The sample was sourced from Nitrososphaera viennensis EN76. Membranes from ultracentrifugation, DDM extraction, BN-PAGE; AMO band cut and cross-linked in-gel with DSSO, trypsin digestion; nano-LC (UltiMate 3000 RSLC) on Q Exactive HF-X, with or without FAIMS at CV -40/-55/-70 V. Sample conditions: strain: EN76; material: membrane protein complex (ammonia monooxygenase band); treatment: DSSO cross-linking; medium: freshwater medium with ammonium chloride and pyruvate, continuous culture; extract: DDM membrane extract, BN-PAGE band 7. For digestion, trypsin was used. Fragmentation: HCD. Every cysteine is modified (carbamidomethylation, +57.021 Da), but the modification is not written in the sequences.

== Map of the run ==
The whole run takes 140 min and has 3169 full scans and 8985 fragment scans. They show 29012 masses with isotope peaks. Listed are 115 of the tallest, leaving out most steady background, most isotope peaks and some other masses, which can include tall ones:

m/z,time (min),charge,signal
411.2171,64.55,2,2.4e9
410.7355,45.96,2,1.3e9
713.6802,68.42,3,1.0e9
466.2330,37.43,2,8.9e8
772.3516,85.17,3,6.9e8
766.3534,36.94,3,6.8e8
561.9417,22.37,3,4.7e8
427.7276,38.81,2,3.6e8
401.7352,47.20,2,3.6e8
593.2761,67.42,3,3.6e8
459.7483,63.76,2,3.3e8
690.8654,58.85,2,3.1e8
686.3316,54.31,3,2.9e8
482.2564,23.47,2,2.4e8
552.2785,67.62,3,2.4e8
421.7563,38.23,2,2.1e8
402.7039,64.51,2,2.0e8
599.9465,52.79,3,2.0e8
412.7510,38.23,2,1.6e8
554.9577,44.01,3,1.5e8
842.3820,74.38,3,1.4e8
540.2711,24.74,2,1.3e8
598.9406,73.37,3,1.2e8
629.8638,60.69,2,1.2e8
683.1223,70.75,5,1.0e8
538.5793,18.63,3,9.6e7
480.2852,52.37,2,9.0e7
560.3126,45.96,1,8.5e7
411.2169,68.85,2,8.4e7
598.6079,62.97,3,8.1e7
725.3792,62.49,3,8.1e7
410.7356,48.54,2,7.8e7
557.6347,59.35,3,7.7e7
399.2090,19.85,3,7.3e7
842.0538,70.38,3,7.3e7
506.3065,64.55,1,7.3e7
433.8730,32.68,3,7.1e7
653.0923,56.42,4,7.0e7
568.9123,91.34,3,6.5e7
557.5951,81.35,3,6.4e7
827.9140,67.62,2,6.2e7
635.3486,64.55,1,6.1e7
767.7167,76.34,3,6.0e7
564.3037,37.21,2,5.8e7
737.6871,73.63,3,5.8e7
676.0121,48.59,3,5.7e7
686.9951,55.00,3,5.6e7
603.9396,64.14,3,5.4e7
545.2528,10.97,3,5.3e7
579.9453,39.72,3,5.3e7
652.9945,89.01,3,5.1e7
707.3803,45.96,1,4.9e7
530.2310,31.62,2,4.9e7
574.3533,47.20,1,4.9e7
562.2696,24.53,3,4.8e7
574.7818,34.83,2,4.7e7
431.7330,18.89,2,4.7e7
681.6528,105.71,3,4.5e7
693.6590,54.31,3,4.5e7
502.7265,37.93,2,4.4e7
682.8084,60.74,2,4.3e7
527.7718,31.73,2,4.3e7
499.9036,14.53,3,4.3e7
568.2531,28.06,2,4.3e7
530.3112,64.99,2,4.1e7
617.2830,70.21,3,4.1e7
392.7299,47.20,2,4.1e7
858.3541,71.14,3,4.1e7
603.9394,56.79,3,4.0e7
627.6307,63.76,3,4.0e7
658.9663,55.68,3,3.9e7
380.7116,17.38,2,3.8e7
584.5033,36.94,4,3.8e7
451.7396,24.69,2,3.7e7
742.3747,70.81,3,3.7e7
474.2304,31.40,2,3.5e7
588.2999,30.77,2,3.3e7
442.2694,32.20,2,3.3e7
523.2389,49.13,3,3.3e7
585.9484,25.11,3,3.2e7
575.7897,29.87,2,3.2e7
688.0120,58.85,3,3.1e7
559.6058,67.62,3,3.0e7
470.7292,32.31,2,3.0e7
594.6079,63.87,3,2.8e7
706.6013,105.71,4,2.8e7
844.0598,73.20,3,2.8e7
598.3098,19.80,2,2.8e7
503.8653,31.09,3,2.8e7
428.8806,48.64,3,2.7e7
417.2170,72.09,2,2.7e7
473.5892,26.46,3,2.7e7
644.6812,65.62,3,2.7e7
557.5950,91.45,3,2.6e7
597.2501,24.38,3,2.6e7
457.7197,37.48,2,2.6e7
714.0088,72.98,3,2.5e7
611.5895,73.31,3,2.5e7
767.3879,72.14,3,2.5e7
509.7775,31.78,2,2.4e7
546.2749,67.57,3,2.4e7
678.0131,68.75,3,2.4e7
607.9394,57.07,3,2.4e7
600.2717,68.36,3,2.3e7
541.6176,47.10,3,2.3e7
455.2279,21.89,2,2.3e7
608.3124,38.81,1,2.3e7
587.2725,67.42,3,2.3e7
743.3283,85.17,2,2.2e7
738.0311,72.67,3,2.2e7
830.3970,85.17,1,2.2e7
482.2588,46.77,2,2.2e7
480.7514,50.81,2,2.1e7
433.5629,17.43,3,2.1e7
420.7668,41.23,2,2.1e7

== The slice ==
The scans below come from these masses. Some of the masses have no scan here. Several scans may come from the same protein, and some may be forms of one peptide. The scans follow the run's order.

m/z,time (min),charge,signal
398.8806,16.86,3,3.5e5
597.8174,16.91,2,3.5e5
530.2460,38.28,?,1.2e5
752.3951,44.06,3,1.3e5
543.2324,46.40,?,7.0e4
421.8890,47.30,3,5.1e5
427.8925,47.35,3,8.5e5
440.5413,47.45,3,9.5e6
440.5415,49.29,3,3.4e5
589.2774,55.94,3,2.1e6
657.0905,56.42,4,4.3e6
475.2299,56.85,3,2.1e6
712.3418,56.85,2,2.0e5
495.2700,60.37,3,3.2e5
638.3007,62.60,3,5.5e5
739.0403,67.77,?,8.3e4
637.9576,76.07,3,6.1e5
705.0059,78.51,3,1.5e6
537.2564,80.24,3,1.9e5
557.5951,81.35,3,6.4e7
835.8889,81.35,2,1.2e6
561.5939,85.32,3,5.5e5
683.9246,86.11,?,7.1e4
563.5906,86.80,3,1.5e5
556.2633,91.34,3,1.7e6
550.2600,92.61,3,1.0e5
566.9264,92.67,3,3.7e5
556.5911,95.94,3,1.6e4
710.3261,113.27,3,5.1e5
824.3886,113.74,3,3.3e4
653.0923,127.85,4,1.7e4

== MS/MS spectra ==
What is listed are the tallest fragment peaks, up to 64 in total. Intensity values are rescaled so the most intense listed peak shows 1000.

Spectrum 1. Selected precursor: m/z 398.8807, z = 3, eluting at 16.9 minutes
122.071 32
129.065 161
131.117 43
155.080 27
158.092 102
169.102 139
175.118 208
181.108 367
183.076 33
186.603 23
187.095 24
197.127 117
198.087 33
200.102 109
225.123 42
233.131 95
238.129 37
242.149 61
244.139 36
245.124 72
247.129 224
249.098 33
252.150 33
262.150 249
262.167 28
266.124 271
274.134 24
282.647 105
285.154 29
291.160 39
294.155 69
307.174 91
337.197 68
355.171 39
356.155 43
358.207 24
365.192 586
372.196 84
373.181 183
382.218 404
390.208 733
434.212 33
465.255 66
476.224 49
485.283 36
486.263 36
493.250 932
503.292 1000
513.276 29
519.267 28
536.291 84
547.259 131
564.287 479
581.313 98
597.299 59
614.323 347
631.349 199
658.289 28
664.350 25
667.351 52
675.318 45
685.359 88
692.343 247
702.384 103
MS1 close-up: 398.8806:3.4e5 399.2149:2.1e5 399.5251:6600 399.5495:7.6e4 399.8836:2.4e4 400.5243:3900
Shortlist:
1. AHGVQAQLQSR (99%)
Source protein: Ammonia monooxygenase subunit B (amoB, A0A060HVN7)
Marked peaks: y4 503.292 | b5 493.250 | y3 390.208 | b4 365.192 | b6 564.287 | a2 181.108 | y5-NH3 614.323 | b3 266.124 | y2 262.150 | b7 692.343 | b5(2+) 247.129 | y1 175.118 | y5 631.349 | y3-NH3 373.181 | b6-NH3 547.259 | int(QA) 200.102 | b6(2+) 282.647 | y6 702.384 | y1-NH3 158.092 | y5-H2O(2+) 307.174 | y6-NH3 685.359 | a6 536.291 | y3-H2O 372.196 | y2-NH3 245.124 | int(HGV) 294.155 | a4 337.197 | y8(2+) 465.255 | int(QL) 242.149 | b5-NH3 476.224 | b7-NH3 675.318 | a3 238.129 | y2-H2O 244.139 | y4-NH3 486.263 | y4-H2O 485.283 | y4(2+) 252.150 | int(GVQ) 285.154 | a7 664.350 | y3-NH3(2+) 187.095 | b6-NH3(2+) 274.134 | y3-H2O(2+) 186.603

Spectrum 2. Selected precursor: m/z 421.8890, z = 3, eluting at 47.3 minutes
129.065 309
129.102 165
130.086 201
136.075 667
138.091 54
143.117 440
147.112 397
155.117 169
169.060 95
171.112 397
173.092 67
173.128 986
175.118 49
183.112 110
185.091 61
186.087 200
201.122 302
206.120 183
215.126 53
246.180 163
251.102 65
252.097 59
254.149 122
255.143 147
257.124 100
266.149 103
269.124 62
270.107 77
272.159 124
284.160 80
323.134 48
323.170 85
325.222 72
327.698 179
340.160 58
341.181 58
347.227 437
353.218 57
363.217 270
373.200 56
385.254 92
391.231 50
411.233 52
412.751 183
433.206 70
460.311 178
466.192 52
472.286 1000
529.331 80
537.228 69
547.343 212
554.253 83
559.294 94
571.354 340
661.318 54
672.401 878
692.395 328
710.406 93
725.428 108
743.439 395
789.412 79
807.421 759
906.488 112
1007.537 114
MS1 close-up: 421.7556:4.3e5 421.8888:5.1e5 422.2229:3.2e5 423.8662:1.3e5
Shortlist: none found

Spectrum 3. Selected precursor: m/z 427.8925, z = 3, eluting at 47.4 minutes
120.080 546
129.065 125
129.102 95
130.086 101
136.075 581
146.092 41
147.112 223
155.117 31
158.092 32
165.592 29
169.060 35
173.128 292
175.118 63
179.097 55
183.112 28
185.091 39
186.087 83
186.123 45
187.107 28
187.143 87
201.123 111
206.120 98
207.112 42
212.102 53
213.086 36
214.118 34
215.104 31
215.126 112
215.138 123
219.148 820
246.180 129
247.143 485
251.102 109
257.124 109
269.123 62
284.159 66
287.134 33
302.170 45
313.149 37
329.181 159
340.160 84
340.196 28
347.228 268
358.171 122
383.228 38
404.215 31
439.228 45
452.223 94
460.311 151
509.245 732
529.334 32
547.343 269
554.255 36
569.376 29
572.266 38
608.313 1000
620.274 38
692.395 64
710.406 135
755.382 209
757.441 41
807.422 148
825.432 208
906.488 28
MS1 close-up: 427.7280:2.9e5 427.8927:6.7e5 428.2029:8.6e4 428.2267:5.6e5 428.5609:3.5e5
Shortlist:
1. AGQTVDYSITVK (99%)
Source protein: Ammonia monooxygenase subunit B (amoB, A0A060HVN7)
Marked peaks: imm Y 136.075 | y5 547.343 | y3 347.228 | y1 147.112 | y7 825.432 | int(QTV) 329.181 | y4 460.311 | y7-H2O 807.422 | y6 710.406 | y2 246.180 | b2 129.065 | b4 358.171 | b3 257.124 | y1-NH3 130.086 | y1-H2O 129.102 | b4-H2O 340.160 | int(SIT-H2O) 284.159 | y6-H2O 692.395 | int(GQT-H2O) 269.123 | b5-H2O 439.228 | int(SIT) 302.170 | b6 572.266 | b6-H2O 554.255 | int(GQT) 287.134 | y5-H2O 529.334 | y7-H2O(2+) 404.215 | y8-H2O 906.488

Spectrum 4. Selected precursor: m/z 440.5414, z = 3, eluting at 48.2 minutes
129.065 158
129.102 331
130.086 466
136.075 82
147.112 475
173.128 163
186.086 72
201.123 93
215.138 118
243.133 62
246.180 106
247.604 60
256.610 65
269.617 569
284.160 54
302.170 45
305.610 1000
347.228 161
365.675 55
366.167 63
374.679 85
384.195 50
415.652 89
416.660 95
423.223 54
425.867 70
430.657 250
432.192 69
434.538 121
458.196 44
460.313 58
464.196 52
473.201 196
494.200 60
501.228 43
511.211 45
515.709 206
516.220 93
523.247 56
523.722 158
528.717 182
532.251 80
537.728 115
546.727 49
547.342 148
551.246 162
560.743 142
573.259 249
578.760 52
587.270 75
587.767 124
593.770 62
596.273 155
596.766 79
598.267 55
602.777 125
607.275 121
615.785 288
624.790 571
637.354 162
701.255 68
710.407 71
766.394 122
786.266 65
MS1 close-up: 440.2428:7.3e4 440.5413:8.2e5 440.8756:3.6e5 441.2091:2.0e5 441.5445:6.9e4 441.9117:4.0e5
Against scan 3, this peptide measures about 37.95 Da heavier. The peaks in common include that scan's b2, y1, y2, y3, y4, y5 and y6.
Shortlist:
1. AGQTVDYSITVK with a calcium ion in place of two protons (+37.947 Da) (unlocalised) (90%)
Source protein: Ammonia monooxygenase subunit B (amoB, A0A060HVN7)
Marked peaks: y11(2+) 624.790 | y1 147.112 | y1-NH3 130.086 | y1-H2O 129.102 | y11-H2O(2+) 615.785 | y3 347.228 | b2 129.065 | y5 547.342 | y10-NH3(2+) 587.767 | prec-H2O(3+) 434.538 | y2 246.180 | imm Y 136.075 | y9(2+) 532.251 | y10-H2O(2+) 587.270 | y6 710.407 | y7(2+) 432.192 | y4 460.313 | y9-H2O(2+) 523.247 | int(SIT-H2O) 284.160 | int(SIT) 302.170

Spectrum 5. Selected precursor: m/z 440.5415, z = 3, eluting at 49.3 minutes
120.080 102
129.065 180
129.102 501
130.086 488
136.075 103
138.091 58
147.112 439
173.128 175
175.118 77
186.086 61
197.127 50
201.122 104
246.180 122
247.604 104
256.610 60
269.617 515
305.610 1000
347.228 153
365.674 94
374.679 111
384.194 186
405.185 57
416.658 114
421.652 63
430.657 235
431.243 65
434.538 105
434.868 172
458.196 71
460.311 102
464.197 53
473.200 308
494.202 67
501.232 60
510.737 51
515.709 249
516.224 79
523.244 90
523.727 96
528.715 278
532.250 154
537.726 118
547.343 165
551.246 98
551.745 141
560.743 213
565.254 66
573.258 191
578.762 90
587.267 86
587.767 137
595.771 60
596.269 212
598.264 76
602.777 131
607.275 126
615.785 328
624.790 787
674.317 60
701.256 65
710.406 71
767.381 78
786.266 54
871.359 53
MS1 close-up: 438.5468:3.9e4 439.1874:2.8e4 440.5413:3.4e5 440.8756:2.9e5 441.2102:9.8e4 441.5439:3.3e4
Same precursor as scan 4. The peaks in common include that scan's y1, y2, y3, y4, y5, y6, y9(2+) and y11(2+).
Shortlist:
1. AGQTVDYSITVK with a calcium ion in place of two protons (+37.947 Da); the site is not settled (90%)
Source protein: Ammonia monooxygenase subunit B (amoB, A0A060HVN7)
Marked peaks: y11(2+) 624.790 | y1-H2O 129.102 | y1-NH3 130.086 | y1 147.112 | y11-H2O(2+) 615.785 | b2 129.065 | prec-NH3(3+) 434.868 | y5 547.343 | y9(2+) 532.250 | y3 347.228 | y10-NH3(2+) 587.767 | y2 246.180 | prec-H2O(3+) 434.538 | imm Y 136.075 | y4 460.311 | y9-H2O(2+) 523.244 | y6 710.406

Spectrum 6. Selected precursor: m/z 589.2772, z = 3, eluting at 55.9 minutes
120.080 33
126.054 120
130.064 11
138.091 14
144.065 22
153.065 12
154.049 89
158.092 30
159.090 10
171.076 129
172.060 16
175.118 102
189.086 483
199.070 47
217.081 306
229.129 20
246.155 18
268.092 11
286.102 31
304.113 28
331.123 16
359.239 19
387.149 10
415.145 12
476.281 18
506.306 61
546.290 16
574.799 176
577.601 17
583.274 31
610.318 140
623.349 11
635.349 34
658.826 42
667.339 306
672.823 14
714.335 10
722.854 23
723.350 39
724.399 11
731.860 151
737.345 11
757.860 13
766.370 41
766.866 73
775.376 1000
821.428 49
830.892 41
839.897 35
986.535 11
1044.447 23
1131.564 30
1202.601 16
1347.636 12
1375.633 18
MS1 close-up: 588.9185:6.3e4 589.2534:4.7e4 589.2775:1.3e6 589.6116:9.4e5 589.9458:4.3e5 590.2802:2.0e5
Shortlist:
1. SESENAGNRWEFLAR (99%)
Source protein: Ammonia monooxygenase subunit B (amoB, A0A060HVN7)
Marked peaks: y13(2+) 775.376 | a2 189.086 | b2 217.081 | y11(2+) 667.339 | y9(2+) 574.799 | y12(2+) 731.860 | y10(2+) 610.318 | y1 175.118 | y13-NH3(2+) 766.866 | y4 506.306 | y6 821.428 | b2-H2O 199.070 | y11-NH3(2+) 658.826 | y14-H2O(2+) 830.892 | y13-H2O(2+) 766.370 | y12-NH3(2+) 723.350 | y14(2+) 839.897 | y5 635.349 | imm F 120.080 | b3-H2O 286.102 | prec-H2O(3+) 583.274 | y1-NH3 158.092 | y9-NH3 1131.564 | b3 304.113 | y12-H2O(2+) 722.854 | y2-NH3 229.129 | y3 359.239 | y2 246.155 | y8(2+) 546.290 | int(SEN) 331.123 | y10-NH3 1202.601 | b4-H2O 415.145 | imm W 159.090

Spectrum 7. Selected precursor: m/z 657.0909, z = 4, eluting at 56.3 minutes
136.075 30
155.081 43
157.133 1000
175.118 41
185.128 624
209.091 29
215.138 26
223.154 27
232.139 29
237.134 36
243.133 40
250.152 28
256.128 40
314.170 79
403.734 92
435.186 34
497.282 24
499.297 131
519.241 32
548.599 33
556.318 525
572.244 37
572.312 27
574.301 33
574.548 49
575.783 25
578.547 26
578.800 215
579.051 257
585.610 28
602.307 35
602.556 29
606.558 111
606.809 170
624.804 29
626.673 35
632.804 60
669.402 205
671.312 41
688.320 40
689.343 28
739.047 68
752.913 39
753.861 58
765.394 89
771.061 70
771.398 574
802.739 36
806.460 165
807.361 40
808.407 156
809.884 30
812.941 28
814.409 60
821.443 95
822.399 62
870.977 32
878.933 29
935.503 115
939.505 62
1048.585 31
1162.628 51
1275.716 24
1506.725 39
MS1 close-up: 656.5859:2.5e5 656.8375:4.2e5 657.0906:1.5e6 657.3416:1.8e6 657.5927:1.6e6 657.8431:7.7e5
Shortlist: no confident match

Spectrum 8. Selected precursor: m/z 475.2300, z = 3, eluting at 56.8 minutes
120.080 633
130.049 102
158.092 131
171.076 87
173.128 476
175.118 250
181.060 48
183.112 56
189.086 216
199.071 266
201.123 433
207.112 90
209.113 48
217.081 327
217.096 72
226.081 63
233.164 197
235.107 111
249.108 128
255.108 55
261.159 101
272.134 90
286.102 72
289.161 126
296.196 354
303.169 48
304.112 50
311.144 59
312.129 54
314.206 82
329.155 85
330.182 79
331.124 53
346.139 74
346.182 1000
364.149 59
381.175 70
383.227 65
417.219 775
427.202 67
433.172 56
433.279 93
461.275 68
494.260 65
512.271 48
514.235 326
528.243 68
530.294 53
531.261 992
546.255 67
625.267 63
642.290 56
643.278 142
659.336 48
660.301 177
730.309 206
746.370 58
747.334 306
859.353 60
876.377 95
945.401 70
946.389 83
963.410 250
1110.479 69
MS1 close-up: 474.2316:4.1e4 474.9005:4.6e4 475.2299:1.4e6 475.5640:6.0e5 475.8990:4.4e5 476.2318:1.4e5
Shortlist:
1. LSLFSESENAGNR (99%)
Source protein: Ammonia monooxygenase subunit B (amoB, A0A060HVN7)
Marked peaks: y3 346.182 | y5 531.261 | y4 417.219 | imm F 120.080 | a2 173.128 | b2 201.123 | b3-H2O 296.196 | int(SE) 217.081 | y5-NH3 514.235 | y7 747.334 | int(SE-H2O) 199.071 | y1 175.118 | y9 963.410 | int(SE-CO) 189.086 | y7-NH3 730.309 | int(LF-CO) 233.164 | y6 660.301 | y6-NH3 643.278 | y1-NH3 158.092 | y2 289.161 | int(FS) 235.107 | int(LF) 261.159 | y8 876.377 | a4 433.279 | int(FS-CO) 207.112 | y2-NH3 272.134 | y3-NH3 329.155 | y9-NH3 946.389 | b3 314.206 | int(FSE-H2O) 346.139 | int(SES-H2O) 286.102 | int(FS-H2O) 217.096 | y9-H2O 945.401 | y10 1110.479 | b4 461.275 | y8-NH3 859.353 | int(FSE) 364.149 | b7-H2O 746.370 | b2-H2O 183.112 | y6-H2O 642.290 | int(SEN) 331.124 | b5-H2O 530.294 | int(SES) 304.112 | b6-H2O 659.336 | y4(2+) 209.113

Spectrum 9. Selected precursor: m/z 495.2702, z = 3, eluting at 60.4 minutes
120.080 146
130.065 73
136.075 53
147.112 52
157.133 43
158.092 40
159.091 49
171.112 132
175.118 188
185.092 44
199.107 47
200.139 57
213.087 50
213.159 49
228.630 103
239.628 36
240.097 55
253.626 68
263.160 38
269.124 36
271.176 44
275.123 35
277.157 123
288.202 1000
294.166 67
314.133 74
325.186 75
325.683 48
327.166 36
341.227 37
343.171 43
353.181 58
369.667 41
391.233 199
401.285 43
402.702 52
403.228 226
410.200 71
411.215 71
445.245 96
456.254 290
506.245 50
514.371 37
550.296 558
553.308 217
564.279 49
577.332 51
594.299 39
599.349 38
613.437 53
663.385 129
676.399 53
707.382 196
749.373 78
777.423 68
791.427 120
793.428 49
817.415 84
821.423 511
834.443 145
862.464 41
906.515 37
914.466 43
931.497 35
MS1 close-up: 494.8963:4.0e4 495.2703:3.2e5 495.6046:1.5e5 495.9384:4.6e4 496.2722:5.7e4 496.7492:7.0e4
Shortlist:
1. LARDPPGNIFDIR (99%)
Source protein: Ammonia monooxygenase subunit B (amoB, A0A060HVN7)
Marked peaks: y2 288.202 | y4 550.296 | b8 821.423 | b4 456.254 | y3 403.228 | b5 553.308 | b7 707.382 | y1 175.118 | imm F 120.080 | y7 834.443 | y5 663.385 | b5(2+) 277.157 | b4(2+) 228.630 | y7-NH3 817.415 | b8(2+) 411.215 | y6 777.423 | b8-NH3(2+) 402.702 | int(DP) 213.087 | a8 793.428 | b6(2+) 325.683 | y2-NH3 271.176 | int(DP-CO) 185.092 | y8-NH3 914.466 | int(ARD) 343.171 | a2 157.133 | y1-NH3 158.092 | b3 341.227 | int(PGN) 269.124 | y8 931.497

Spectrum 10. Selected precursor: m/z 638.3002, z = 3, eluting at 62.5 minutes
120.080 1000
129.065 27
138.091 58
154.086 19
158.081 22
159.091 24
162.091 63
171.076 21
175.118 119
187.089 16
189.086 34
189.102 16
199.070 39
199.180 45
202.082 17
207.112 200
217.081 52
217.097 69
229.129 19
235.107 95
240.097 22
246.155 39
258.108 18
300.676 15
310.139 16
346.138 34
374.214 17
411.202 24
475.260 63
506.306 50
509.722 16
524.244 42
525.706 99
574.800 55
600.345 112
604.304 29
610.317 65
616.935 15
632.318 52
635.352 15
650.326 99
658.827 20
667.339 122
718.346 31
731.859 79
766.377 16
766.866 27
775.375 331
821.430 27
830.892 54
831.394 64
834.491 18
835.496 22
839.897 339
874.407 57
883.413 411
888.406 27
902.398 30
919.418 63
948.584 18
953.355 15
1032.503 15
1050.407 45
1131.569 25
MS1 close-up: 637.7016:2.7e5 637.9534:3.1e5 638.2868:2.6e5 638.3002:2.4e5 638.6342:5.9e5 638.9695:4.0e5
Relative to scan 6, the neutral mass is about 147.07 Da heavier. The peaks in common include that scan's y5, y6, y9(2+), y10(2+), y11(2+), y12(2+), y13(2+) and y14(2+).
Shortlist:
1. FSESENAGNRWEFLAR (99%)
Source protein: Ammonia monooxygenase subunit B (amoB, A0A060HVN7)
Marked peaks: imm F 120.080 | y15(2+) 883.413 | y14(2+) 839.897 | y13(2+) 775.375 | a2 207.112 | y11(2+) 667.339 | y1 175.118 | b2 235.107 | y12(2+) 731.859 | b2-H2O 217.097 | y10(2+) 610.317 | y14-H2O(2+) M+1 831.394 | y15-H2O(2+) 874.407 | y9(2+) 574.800 | y14-H2O(2+) 830.892 | int(SE) 217.081 | y4 506.306 | y2 246.155 | int(SE-H2O) 199.070 | int(SE-CO) 189.086 | b3-H2O 346.138 | y6 821.430 | y13-NH3(2+) 766.866 | int(AG) 129.065 | y9-NH3 1131.569 | imm W 159.091 | y11-NH3(2+) 658.827 | y2-NH3 229.129 | y13-H2O(2+) 766.377 | y5 635.352

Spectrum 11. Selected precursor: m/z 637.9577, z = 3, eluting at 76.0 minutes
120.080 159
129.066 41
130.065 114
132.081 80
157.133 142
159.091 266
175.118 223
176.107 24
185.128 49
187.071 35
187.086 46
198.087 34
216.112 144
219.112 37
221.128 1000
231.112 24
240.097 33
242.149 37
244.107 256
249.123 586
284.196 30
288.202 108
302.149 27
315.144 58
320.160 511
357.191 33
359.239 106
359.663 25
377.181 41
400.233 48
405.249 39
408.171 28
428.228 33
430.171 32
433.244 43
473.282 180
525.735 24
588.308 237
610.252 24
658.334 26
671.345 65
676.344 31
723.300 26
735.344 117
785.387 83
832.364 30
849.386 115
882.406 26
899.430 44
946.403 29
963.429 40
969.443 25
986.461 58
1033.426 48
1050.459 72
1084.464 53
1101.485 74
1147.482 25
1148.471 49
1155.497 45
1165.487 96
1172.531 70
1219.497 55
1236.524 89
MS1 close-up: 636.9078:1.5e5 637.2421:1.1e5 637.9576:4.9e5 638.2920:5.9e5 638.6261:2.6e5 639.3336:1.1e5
Shortlist:
1. TFAIGWADSNNM[Oxidation]DNALR (99%)
Source protein: DUF2070-domain containing protein (NVIE_001540, A0A060HFG8)
Marked peaks: a2 221.128 | b2 249.123 | b3 320.160 | imm W 159.091 | int(GW) 244.107 | y5 588.308 | y1 175.118 | y4 473.282 | imm F 120.080 | int(GW-CO) 216.112 | int(AI-CO) 157.133 | y6 735.344 | y7 849.386 | y2 288.202 | y3 359.239 | y10 1165.487 | y11 1236.524 | y7-CH4SO 785.387 | y10-CH4SO 1101.485 | y9 1050.459 | y11-CH4SO 1172.531 | y6-CH4SO 671.345 | int(GWA) 315.144 | y9-CH4SO 986.461 | y11-NH3 1219.497 | y10-NH3 1148.471 | int(AI) 185.128 | y9-NH3 1033.426 | y8-CH4SO 899.430 | b4 433.244 | y8 963.429 | a4 405.249 | int(AIG) 242.149 | int(FA) 219.112 | int(AD) 187.071 | int(AIGW) 428.228 | int(IGW) 357.191 | int(GWAD) 430.171 | b6 676.344 | y8-NH3 946.403 | b3-H2O 302.149 | b6-H2O 658.334 | y10-H2O 1147.482 | y6-NH3(2+) 359.663 | y9(2+) 525.735 | y11-NH3(2+) 610.252 | b2-H2O 231.112

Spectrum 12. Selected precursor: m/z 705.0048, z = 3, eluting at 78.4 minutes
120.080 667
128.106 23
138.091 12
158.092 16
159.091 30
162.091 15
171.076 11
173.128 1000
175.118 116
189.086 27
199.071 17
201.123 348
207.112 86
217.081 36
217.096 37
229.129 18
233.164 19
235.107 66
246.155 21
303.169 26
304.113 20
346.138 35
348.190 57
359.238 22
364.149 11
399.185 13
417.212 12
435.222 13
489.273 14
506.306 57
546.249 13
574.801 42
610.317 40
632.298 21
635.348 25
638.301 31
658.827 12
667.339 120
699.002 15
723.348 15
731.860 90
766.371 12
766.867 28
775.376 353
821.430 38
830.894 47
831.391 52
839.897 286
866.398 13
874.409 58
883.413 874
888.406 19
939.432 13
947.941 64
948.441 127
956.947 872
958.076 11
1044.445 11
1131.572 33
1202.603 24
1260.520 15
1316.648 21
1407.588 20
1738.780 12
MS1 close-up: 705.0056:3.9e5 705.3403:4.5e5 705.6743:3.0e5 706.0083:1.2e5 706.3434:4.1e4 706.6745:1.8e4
Relative to scan 10, this peptide measures about 200.11 Da heavier. Shared peaks include scan 10's y6, y9(2+), y10(2+), y11(2+), y12(2+), y13(2+), y14(2+) and y15(2+). Moved by the same mass: that scan's b2 to 435.222 (b4 here).
Shortlist:
1. SLFSESENAGNRWEFLAR (99%)
Source protein: Ammonia monooxygenase subunit B (amoB, A0A060HVN7)
Marked peaks: a2 173.128 | y15(2+) 883.413 | y16(2+) 956.947 | imm F 120.080 | y13(2+) 775.376 | b2 201.123 | y14(2+) 839.897 | y16-NH3(2+) 948.441 | y11(2+) 667.339 | y1 175.118 | y12(2+) 731.860 | int(FS-CO) 207.112 | int(FS) 235.107 | y16-H2O(2+) 947.941 | y15-H2O(2+) 874.409 | y4 506.306 | b3 348.190 | y14-NH3(2+) 831.391 | y14-H2O(2+) 830.894 | y9(2+) 574.801 | y10(2+) 610.317 | y6 821.430 | int(FS-H2O) 217.096 | int(SE) 217.081 | int(FSE-H2O) 346.138 | y9-NH3 1131.572 | y16(3+) 638.301 | imm W 159.091 | y13-NH3(2+) 766.867 | int(SE-CO) 189.086 | y5 635.348 | y10-NH3 1202.603 | y3 359.238 | y11-NH3 1316.648 | y2 246.155 | int(SES) 304.113 | y2-NH3 229.129 | int(SE-H2O) 199.071 | y1-NH3 158.092 | prec-H2O(3+) 699.002 | y12-NH3(2+) 723.348 | y7(2+) 489.273 | b4 435.222 | b5-H2O 546.249 | y13-H2O(2+) 766.371 | y11-NH3(2+) 658.827 | b4-H2O 417.212 | int(FSE) 364.149

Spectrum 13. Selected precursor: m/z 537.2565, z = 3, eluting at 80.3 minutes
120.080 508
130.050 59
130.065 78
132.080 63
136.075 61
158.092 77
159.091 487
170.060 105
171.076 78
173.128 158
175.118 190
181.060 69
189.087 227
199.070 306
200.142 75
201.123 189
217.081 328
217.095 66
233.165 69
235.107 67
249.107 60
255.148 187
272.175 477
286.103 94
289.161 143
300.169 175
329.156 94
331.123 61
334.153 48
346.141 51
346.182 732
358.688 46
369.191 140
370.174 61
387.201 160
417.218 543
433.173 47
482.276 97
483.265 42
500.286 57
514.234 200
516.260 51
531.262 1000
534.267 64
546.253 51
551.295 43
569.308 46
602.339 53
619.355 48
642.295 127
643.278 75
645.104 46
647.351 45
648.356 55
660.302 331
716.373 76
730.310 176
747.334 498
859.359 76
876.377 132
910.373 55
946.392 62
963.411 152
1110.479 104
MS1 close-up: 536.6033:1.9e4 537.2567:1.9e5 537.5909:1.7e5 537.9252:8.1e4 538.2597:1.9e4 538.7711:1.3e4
Compared with scan 8, this peptide measures about 186.08 Da heavier. The peaks in common include scan 8's y3, y4, y5, y6, y7, y8, y9 and y10. Shifted by that mass: that scan's b2 to 387.201 (b3 here), b3 to 500.286 (b4 here), b4 to 647.351 (b5 here).
Shortlist:
1. WLSLFSESENAGNR (99%)
Source protein: Ammonia monooxygenase subunit B (amoB, A0A060HVN7)
Marked peaks: y5 531.262 | y3 346.182 | y4 417.218 | imm F 120.080 | y7 747.334 | imm W 159.091 | a2 272.175 | y6 660.302 | int(SE) 217.081 | int(SE-H2O) 199.070 | int(SE-CO) 189.087 | y5-NH3 514.234 | y1 175.118 | int(LS) 201.123 | y7-NH3 730.310 | b2 300.169 | b3 387.201 | int(LS-CO) 173.128 | y9 963.411 | y2 289.161 | b3-H2O 369.191 | y8 876.377 | y6-H2O 642.295 | y10 1110.479 | b4-H2O 482.276 | y3-NH3 329.156 | y1-NH3 158.092 | y8-NH3 859.359 | b6-H2O 716.373 | y6-NH3 643.278 | int(FS) 235.107 | int(FS-H2O) 217.095 | y9-NH3 946.392 | int(SEN) 331.123 | b4 500.286 | a5 619.355 | b5 647.351

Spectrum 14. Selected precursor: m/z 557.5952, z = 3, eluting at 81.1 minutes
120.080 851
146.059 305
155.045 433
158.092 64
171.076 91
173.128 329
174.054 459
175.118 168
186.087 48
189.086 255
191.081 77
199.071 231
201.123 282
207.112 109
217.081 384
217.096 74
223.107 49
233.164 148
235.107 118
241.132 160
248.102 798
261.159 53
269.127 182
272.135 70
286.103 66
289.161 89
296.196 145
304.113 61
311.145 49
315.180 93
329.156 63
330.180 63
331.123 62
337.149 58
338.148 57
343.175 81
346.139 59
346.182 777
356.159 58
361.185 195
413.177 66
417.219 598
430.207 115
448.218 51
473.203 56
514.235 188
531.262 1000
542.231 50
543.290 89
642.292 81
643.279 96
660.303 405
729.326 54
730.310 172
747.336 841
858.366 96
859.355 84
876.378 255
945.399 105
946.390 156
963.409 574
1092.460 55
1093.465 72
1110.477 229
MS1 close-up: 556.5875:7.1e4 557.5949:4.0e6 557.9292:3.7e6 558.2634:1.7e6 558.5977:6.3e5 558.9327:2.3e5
Against scan 13, the neutral mass is about 61.02 Da heavier. Shared peaks include that scan's y3, y4, y5, y6, y7, y8, y9 and y10. Moved by the same mass: that scan's b2 to 361.185 (b3 here), b3 to 448.218 (b4 here).
Shortlist:
1. GW[Trp->Kynurenin]LSLFSESENAGNR (90%)
Source protein: Ammonia monooxygenase subunit B (amoB, A0A060HVN7)
Marked peaks: y5 531.262 | imm F 120.080 | y7 747.336 | b2 248.102 | y3 346.182 | y4 417.219 | y9 963.409 | y6 660.303 | int(SE) 217.081 | int(LS-CO) 173.128 | int(LS) 201.123 | y8 876.378 | int(SE-CO) 189.086 | int(SE-H2O) 199.071 | y10 1110.477 | b3 361.185 | y5-NH3 514.235 | y7-NH3 730.310 | y1 175.118 | y9-NH3 946.390 | int(LF-CO) 233.164 | int(FS) 235.107 | b4-H2O 430.207 | int(FS-CO) 207.112 | y9-H2O 945.399 | y8-H2O 858.366 | y6-NH3 643.279 | b5-H2O 543.290 | y2 289.161 | y8-NH3 859.355 | y6-H2O 642.292 | b3-H2O 343.175 | int(FS-H2O) 217.096 | y10-H2O M+1 1093.465 | y2-NH3 272.135 | int(SES-H2O) 286.103 | y1-NH3 158.092 | y3-NH3 329.156 | int(SEN) 331.123 | int(SES) 304.113 | y9-H2O(2+) 473.203 | y10-H2O 1092.460 | y7-H2O 729.326 | int(LF) 261.159 | b4 448.218 | int(NA) 186.087

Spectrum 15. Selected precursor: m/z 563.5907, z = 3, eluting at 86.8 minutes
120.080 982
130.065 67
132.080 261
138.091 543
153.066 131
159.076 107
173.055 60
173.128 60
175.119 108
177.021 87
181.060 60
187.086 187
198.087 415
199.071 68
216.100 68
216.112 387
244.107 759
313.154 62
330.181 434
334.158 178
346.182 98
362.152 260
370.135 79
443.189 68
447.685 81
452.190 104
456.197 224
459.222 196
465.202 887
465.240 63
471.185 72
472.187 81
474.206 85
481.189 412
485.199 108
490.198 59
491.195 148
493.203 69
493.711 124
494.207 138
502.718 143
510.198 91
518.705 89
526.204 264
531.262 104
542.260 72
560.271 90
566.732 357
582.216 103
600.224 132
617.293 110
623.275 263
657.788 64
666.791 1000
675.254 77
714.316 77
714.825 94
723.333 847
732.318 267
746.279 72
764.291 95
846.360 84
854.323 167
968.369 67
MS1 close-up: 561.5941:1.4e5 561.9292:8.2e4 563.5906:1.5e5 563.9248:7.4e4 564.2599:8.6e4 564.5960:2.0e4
Relative to scan 14, this peptide measures about 17.99 Da heavier. Shared peaks include scan 14's y1, y3 and y5.
Shortlist:
1. GWLSLFSESENAGNR with a sodium ion in place of a proton (+21.982 Da); the site is not settled (90%)
Source protein: Ammonia monooxygenase subunit B (amoB, A0A060HVN7)
Marked peaks: y12(2+) 666.791 | imm F 120.080 | y13(2+) 723.333 | b2 244.107 | a2 216.112 | y10(2+) 566.732 | y11(2+) 623.275 | y1 175.119 | y5 531.262 | y3 346.182 | y13-NH3(2+) 714.825 | y9(2+) 493.203 | y9-NH3 968.369 | y12-H2O(2+) 657.788

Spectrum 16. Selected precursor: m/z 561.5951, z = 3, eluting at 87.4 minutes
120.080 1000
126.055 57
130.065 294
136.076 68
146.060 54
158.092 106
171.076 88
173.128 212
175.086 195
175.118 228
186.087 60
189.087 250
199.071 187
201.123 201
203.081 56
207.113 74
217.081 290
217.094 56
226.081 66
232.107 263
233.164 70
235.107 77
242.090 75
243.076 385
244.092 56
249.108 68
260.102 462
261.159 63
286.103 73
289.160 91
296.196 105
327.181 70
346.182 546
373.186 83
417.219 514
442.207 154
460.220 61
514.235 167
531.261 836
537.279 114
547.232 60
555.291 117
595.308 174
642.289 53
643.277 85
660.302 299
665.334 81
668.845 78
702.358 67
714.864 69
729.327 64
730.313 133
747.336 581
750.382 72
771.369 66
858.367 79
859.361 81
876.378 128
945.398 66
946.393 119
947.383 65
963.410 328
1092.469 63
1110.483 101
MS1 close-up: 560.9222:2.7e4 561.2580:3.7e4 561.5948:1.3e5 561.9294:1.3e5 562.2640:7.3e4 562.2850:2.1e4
Compared with scan 15, the neutral mass is about 5.99 Da lighter. The peaks in common include that scan's y1, y3 and y5.
Shortlist:
1. GW[Oxidation]LSLFSESENAGNR (75%)
2. none of these (25%)
Source protein: Ammonia monooxygenase subunit B (amoB, A0A060HVN7), if the peptide is right
Marked peaks: imm F 120.080 | y5 531.261 | y7 747.336 | y3 346.182 | y4 417.219 | b2 260.102 | y9 963.410 | y6 660.302 | int(SE) 217.081 | a2 232.107 | int(SE-CO) 189.087 | y1 175.118 | int(LS-CO) 173.128 | int(LS) 201.123 | int(SE-H2O) 199.071 | y5-NH3 514.235 | b4-H2O 442.207 | y7-NH3 730.313 | y8 876.378 | b5-H2O 555.291 | y1-NH3 158.092 | y10 1110.483 | y2 289.160 | y6-NH3 643.277 | b3 373.186 | y8-H2O 858.367 | int(FS) 235.107 | b2-H2O 242.090 | int(FS-CO) 207.113 | int(LF-CO) 233.164 | b6-H2O 702.358 | int(EN-H2O) 226.081 | y9-H2O 945.398 | y7-H2O 729.327 | y10-H2O 1092.469 | int(LF) 261.159 | b4 460.220 | y10-NH3(2+) 547.232 | int(NA) 186.087 | int(FS-H2O) 217.094 | int(EN) 244.092 | y6-H2O 642.289

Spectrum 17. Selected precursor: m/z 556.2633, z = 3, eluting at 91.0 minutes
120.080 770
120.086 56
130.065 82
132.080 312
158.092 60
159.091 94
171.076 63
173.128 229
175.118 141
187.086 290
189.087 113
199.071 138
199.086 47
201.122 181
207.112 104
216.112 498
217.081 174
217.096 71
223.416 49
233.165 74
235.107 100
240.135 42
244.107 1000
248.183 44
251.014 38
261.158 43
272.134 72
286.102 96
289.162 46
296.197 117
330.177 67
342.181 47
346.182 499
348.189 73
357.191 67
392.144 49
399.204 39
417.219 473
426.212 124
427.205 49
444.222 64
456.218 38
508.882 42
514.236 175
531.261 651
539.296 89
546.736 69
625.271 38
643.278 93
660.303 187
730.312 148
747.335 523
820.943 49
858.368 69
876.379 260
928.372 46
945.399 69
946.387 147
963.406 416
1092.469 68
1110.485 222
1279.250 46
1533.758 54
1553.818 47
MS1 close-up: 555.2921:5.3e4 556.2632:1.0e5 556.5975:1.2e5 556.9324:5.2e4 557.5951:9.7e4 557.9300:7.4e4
Against scan 14, the neutral mass is about 4.00 Da lighter. The peaks in common include that scan's y3, y4, y5, y6, y7, y8, y9 and y10. Moved by the same mass: scan 14's b2 to 244.107, b3 to 357.191, b4 to 444.222.
Shortlist:
1. GWLSLFSESENAGNR (99%)
Source protein: Ammonia monooxygenase subunit B (amoB, A0A060HVN7)
Marked peaks: b2 244.107 | imm F 120.080 | y5 531.261 | y7 747.335 | y3 346.182 | a2 216.112 | y4 417.219 | y9 963.406 | y8 876.379 | int(LS-CO) 173.128 | y10 1110.485 | y6 660.303 | int(LS) 201.122 | y5-NH3 514.236 | int(SE) 217.081 | y7-NH3 730.312 | y9-NH3 946.387 | y1 175.118 | int(SE-H2O) 199.071 | b4-H2O 426.212 | int(SE-CO) 189.087 | int(FS-CO) 207.112 | int(FS) 235.107 | imm W 159.091 | y6-NH3 643.278 | b5-H2O 539.296 | int(LF-CO) 233.165 | int(SLF) 348.189 | y2-NH3 272.134 | int(FS-H2O) 217.096 | y10-H2O(2+) 546.736 | y8-H2O 858.368 | y9-H2O 945.399 | y10-H2O 1092.469 | b3 357.191 | int(SLF-H2O) 330.177 | b4 444.222 | y1-NH3 158.092 | y2 289.162 | int(LF) 261.158

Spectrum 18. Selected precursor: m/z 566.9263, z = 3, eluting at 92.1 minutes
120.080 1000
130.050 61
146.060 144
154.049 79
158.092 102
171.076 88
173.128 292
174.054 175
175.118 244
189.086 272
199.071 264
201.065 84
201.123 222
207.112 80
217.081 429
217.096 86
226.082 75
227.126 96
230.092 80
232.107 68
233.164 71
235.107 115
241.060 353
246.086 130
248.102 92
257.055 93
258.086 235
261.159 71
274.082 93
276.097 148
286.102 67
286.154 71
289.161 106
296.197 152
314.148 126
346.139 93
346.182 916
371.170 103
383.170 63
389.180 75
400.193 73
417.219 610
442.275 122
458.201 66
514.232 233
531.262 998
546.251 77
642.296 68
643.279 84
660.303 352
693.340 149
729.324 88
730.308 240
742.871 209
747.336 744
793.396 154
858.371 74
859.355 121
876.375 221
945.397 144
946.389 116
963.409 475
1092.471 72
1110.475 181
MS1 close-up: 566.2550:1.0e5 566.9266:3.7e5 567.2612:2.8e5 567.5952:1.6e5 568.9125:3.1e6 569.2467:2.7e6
Relative to scan 17, this peptide measures about 31.99 Da heavier. The peaks in common include that scan's y3, y4, y5, y6, y7, y8, y9 and y10. Moved by the same mass: scan 17's b2 to 276.097, b3 to 389.180.
Shortlist:
1. GW[Dioxidation]LSLFSESENAGNR (90%)
Source protein: Ammonia monooxygenase subunit B (amoB, A0A060HVN7)
Marked peaks: imm F 120.080 | y5 531.262 | y3 346.182 | y7 747.336 | y4 417.219 | y9 963.409 | int(SE) 217.081 | y6 660.303 | int(LS-CO) 173.128 | int(SE-CO) 189.086 | int(SE-H2O) 199.071 | y1 175.118 | y7-NH3 730.308 | b2-H2O 258.086 | y5-NH3 514.232 | int(LS) 201.123 | y8 876.375 | y10 1110.475 | b2 276.097 | y9-H2O 945.397 | y8-NH3 859.355 | y9-NH3 946.389 | int(FS) 235.107 | y2 289.161 | b3-H2O 371.170 | y1-NH3 158.092 | a2 248.102 | y7-H2O 729.324 | int(FS-H2O) 217.096 | y6-NH3 643.279 | int(FS-CO) 207.112 | b3 389.180 | y8-H2O 858.371 | y4-NH3 400.193 | y10-H2O 1092.471 | int(LF-CO) 233.164 | int(LF) 261.159 | y6-H2O 642.296 | b4-H2O 458.201

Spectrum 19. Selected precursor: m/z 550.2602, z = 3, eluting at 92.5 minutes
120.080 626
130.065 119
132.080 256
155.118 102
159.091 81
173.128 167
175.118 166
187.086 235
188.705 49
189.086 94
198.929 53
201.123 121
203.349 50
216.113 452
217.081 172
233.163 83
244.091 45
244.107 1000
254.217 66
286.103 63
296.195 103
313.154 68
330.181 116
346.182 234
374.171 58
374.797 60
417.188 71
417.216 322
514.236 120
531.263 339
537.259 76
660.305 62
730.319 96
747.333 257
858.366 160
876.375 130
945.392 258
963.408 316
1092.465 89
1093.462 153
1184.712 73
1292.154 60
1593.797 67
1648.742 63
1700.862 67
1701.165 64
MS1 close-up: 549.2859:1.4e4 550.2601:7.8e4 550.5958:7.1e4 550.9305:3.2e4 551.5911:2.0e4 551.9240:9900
Shortlist: unidentified

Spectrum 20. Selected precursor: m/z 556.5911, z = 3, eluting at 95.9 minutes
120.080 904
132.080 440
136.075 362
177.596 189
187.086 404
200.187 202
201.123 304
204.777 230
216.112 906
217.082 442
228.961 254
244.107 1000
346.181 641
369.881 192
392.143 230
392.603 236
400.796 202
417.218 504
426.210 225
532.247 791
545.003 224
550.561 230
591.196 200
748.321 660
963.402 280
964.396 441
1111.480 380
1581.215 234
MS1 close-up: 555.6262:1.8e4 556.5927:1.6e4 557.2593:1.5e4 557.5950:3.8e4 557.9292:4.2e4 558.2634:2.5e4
Against scan 17, the neutral mass is about 0.98 Da heavier. Shared peaks include scan 17's b2, y3 and y4. Shifted by that mass: scan 17's y5 to 532.247, y7 to 748.321, y9 to 964.396, y10 to 1111.480.
Shortlist:
1. GWLSLFSESEN[Deamidated]AGNR (99%)
Source protein: Ammonia monooxygenase subunit B (amoB, A0A060HVN7)
Marked peaks: b2 244.107 | a2 216.112 | imm F 120.080 | y5 532.247 | y7 748.321 | y3 346.181 | y4 417.218 | int(SE) 217.082 | y9 964.396 | y10 1111.480 | int(LS) 201.123 | b4-H2O 426.210

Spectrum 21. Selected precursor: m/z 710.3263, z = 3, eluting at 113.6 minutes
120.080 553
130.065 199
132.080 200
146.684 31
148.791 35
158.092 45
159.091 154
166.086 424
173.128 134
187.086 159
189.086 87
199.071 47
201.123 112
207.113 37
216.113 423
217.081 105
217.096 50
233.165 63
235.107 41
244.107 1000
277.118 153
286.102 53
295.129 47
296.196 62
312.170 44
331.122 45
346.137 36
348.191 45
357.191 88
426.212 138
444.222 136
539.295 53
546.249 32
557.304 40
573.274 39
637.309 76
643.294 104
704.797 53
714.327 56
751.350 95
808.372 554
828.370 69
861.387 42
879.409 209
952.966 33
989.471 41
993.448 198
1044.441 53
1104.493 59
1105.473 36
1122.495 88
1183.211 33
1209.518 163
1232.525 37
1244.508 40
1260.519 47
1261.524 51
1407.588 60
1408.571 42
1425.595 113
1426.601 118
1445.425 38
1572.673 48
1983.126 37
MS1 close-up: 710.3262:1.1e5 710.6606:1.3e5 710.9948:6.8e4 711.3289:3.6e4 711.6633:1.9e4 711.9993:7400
Against scan 17, the neutral mass is about 462.19 Da heavier. Recurring here: scan 17's b2, b3 and b4. Moved by the same mass: scan 17's y1 to 637.309 (y4 here), y2 to 751.350 (y5 here), y3 to 808.372 (y6 here), y4 to 879.409 (y7 here), y5 to 993.448 (y8 here).
Shortlist:
1. GWLSLFSESENAGNRWEF (99%)
Source protein: Ammonia monooxygenase subunit B (amoB, A0A060HVN7)
Marked peaks: b2 244.107 | y6 808.372 | imm F 120.080 | y1 166.086 | a2 216.113 | y7 879.409 | y8 993.448 | y10 1209.518 | imm W 159.091 | y2-H2O 277.118 | b4-H2O 426.212 | b4 444.222 | int(LS-CO) 173.128 | y12 M+1 1426.601 | y12 1425.595 | int(LS) 201.123 | int(SE) 217.081 | y5 751.350 | y9 1122.495 | b3 357.191 | int(SE-CO) 189.086 | y4 637.309 | y12-H2O 1407.588 | y9-H2O 1104.493 | b5-H2O 539.295 | y12-NH3(2+) 704.797 | int(FS-H2O) 217.096 | y13 1572.673 | int(SE-H2O) 199.071 | y2 295.129 | int(SEN) 331.122 | int(SLF) 348.191 | y7-H2O 861.387 | y12-NH3 1408.571 | int(FS) 235.107 | b9-H2O 989.471 | b5 557.304 | int(FS-CO) 207.113 | y9-NH3 1105.473

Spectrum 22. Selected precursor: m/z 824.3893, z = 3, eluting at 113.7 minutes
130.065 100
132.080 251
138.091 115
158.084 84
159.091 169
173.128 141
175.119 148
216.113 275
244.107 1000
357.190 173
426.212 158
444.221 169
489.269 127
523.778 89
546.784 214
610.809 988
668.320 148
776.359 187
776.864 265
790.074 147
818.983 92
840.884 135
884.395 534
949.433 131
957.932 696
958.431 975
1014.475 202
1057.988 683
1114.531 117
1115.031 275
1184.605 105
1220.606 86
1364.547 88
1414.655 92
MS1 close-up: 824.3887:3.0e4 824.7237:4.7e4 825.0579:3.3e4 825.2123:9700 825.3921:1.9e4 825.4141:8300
Relative to scan 21, the neutral mass is about 342.19 Da heavier. Shared peaks include that scan's b2, b3 and b4.
Shortlist:
1. GWLSLFSESEN[Deamidated]AGN[Deamidated]RWEFLAR (99%)
Source protein: Ammonia monooxygenase subunit B (amoB, A0A060HVN7)
Marked peaks: b2 244.107 | y10(2+) 610.809 | y16(2+) M+1 958.431 | y16(2+) 957.932 | y18(2+) 1057.988 | y15(2+) 884.395 | y19(2+) M+1 1115.031 | a2 216.113 | y13(2+) M+1 776.864 | y8(2+) 546.784 | y17(2+) 1014.475 | y13(2+) 776.359 | b3 357.190 | b4 444.221 | imm W 159.091 | b4-H2O 426.212 | y11(2+) 668.320 | y1 175.119 | y14(2+) 840.884 | y7(2+) 489.269 | y19(2+) 1114.531 | y10 1220.606

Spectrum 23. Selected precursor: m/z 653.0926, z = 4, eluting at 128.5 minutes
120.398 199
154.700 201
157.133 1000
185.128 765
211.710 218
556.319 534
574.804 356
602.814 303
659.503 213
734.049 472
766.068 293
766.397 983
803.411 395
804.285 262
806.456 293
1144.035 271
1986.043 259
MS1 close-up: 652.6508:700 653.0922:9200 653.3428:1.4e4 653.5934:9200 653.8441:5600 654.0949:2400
Shortlist:
1. ALEPGTYHVHTQLNIEHIGPGLGR (60%)
2. none of these (40%)
Source protein: Ammonia monooxygenase subunit B (amoB, A0A060HVN7), if the peptide is right
Marked peaks: a2 157.133 | b2 185.128 | y6 556.319 | y21(4+) 574.804 | y8 806.456 | y21(3+) 766.068

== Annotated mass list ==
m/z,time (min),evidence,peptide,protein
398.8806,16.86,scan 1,AHGVQAQLQSR,amoB
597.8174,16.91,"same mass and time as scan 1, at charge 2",AHGVQAQLQSR,amoB
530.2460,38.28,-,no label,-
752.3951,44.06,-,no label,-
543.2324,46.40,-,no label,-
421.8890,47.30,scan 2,no label,-
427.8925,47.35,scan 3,AGQTVDYSITVK,amoB
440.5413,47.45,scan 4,"AGQTVDYSITVK and a calcium ion in place of two protons (+37.947 Da), position not fixed by the fragments",amoB
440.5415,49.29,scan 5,"AGQTVDYSITVK and a calcium ion in place of two protons (+37.947 Da), position not fixed by the fragments",amoB
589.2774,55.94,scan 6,SESENAGNRWEFLAR,amoB
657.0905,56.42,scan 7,no label,-
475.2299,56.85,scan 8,LSLFSESENAGNR,amoB
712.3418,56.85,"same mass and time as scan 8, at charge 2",LSLFSESENAGNR,amoB
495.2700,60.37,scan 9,LARDPPGNIFDIR,amoB
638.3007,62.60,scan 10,FSESENAGNRWEFLAR,amoB
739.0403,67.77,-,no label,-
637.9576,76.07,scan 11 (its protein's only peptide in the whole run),TFAIGWADSNNM[Oxidation]DNALR,DUF2070-domain containing protein (A0A060HFG8) (rests on one peptide)
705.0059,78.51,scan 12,SLFSESENAGNRWEFLAR,amoB
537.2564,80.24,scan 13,WLSLFSESENAGNR,amoB
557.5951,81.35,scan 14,GW[Trp->Kynurenin]LSLFSESENAGNR,amoB
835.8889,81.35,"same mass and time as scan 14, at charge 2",GW[Trp->Kynurenin]LSLFSESENAGNR,amoB
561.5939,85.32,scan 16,GW[Oxidation]LSLFSESENAGNR (uncertain),"amoB, if the peptide is right"
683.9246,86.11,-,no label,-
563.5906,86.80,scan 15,"GWLSLFSESENAGNR, carrying a sodium ion in place of a proton (+21.982 Da) at an undetermined site",amoB
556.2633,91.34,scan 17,GWLSLFSESENAGNR,amoB
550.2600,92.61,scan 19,no label,-
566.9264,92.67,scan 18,GW[Dioxidation]LSLFSESENAGNR,amoB
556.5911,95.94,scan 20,GWLSLFSESEN[Deamidated]AGNR,amoB
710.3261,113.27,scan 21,GWLSLFSESENAGNRWEF,amoB
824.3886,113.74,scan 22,GWLSLFSESEN[Deamidated]AGN[Deamidated]RWEFLAR,amoB
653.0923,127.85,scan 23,ALEPGTYHVHTQLNIEHIGPGLGR (uncertain),"amoB, if the peptide is right"

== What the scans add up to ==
- Scans 1, 3, 4, 5, 6, 8, 9, 10, 12, 13, 14, 15, 17, 18, 20, 21 and 22: 11 peptides of Ammonia monooxygenase subunit B (amoB, A0A060HVN7). These scans cover residues 30-40 and 76-118 of its 185 residues. Scans 16 and 23 may belong here too.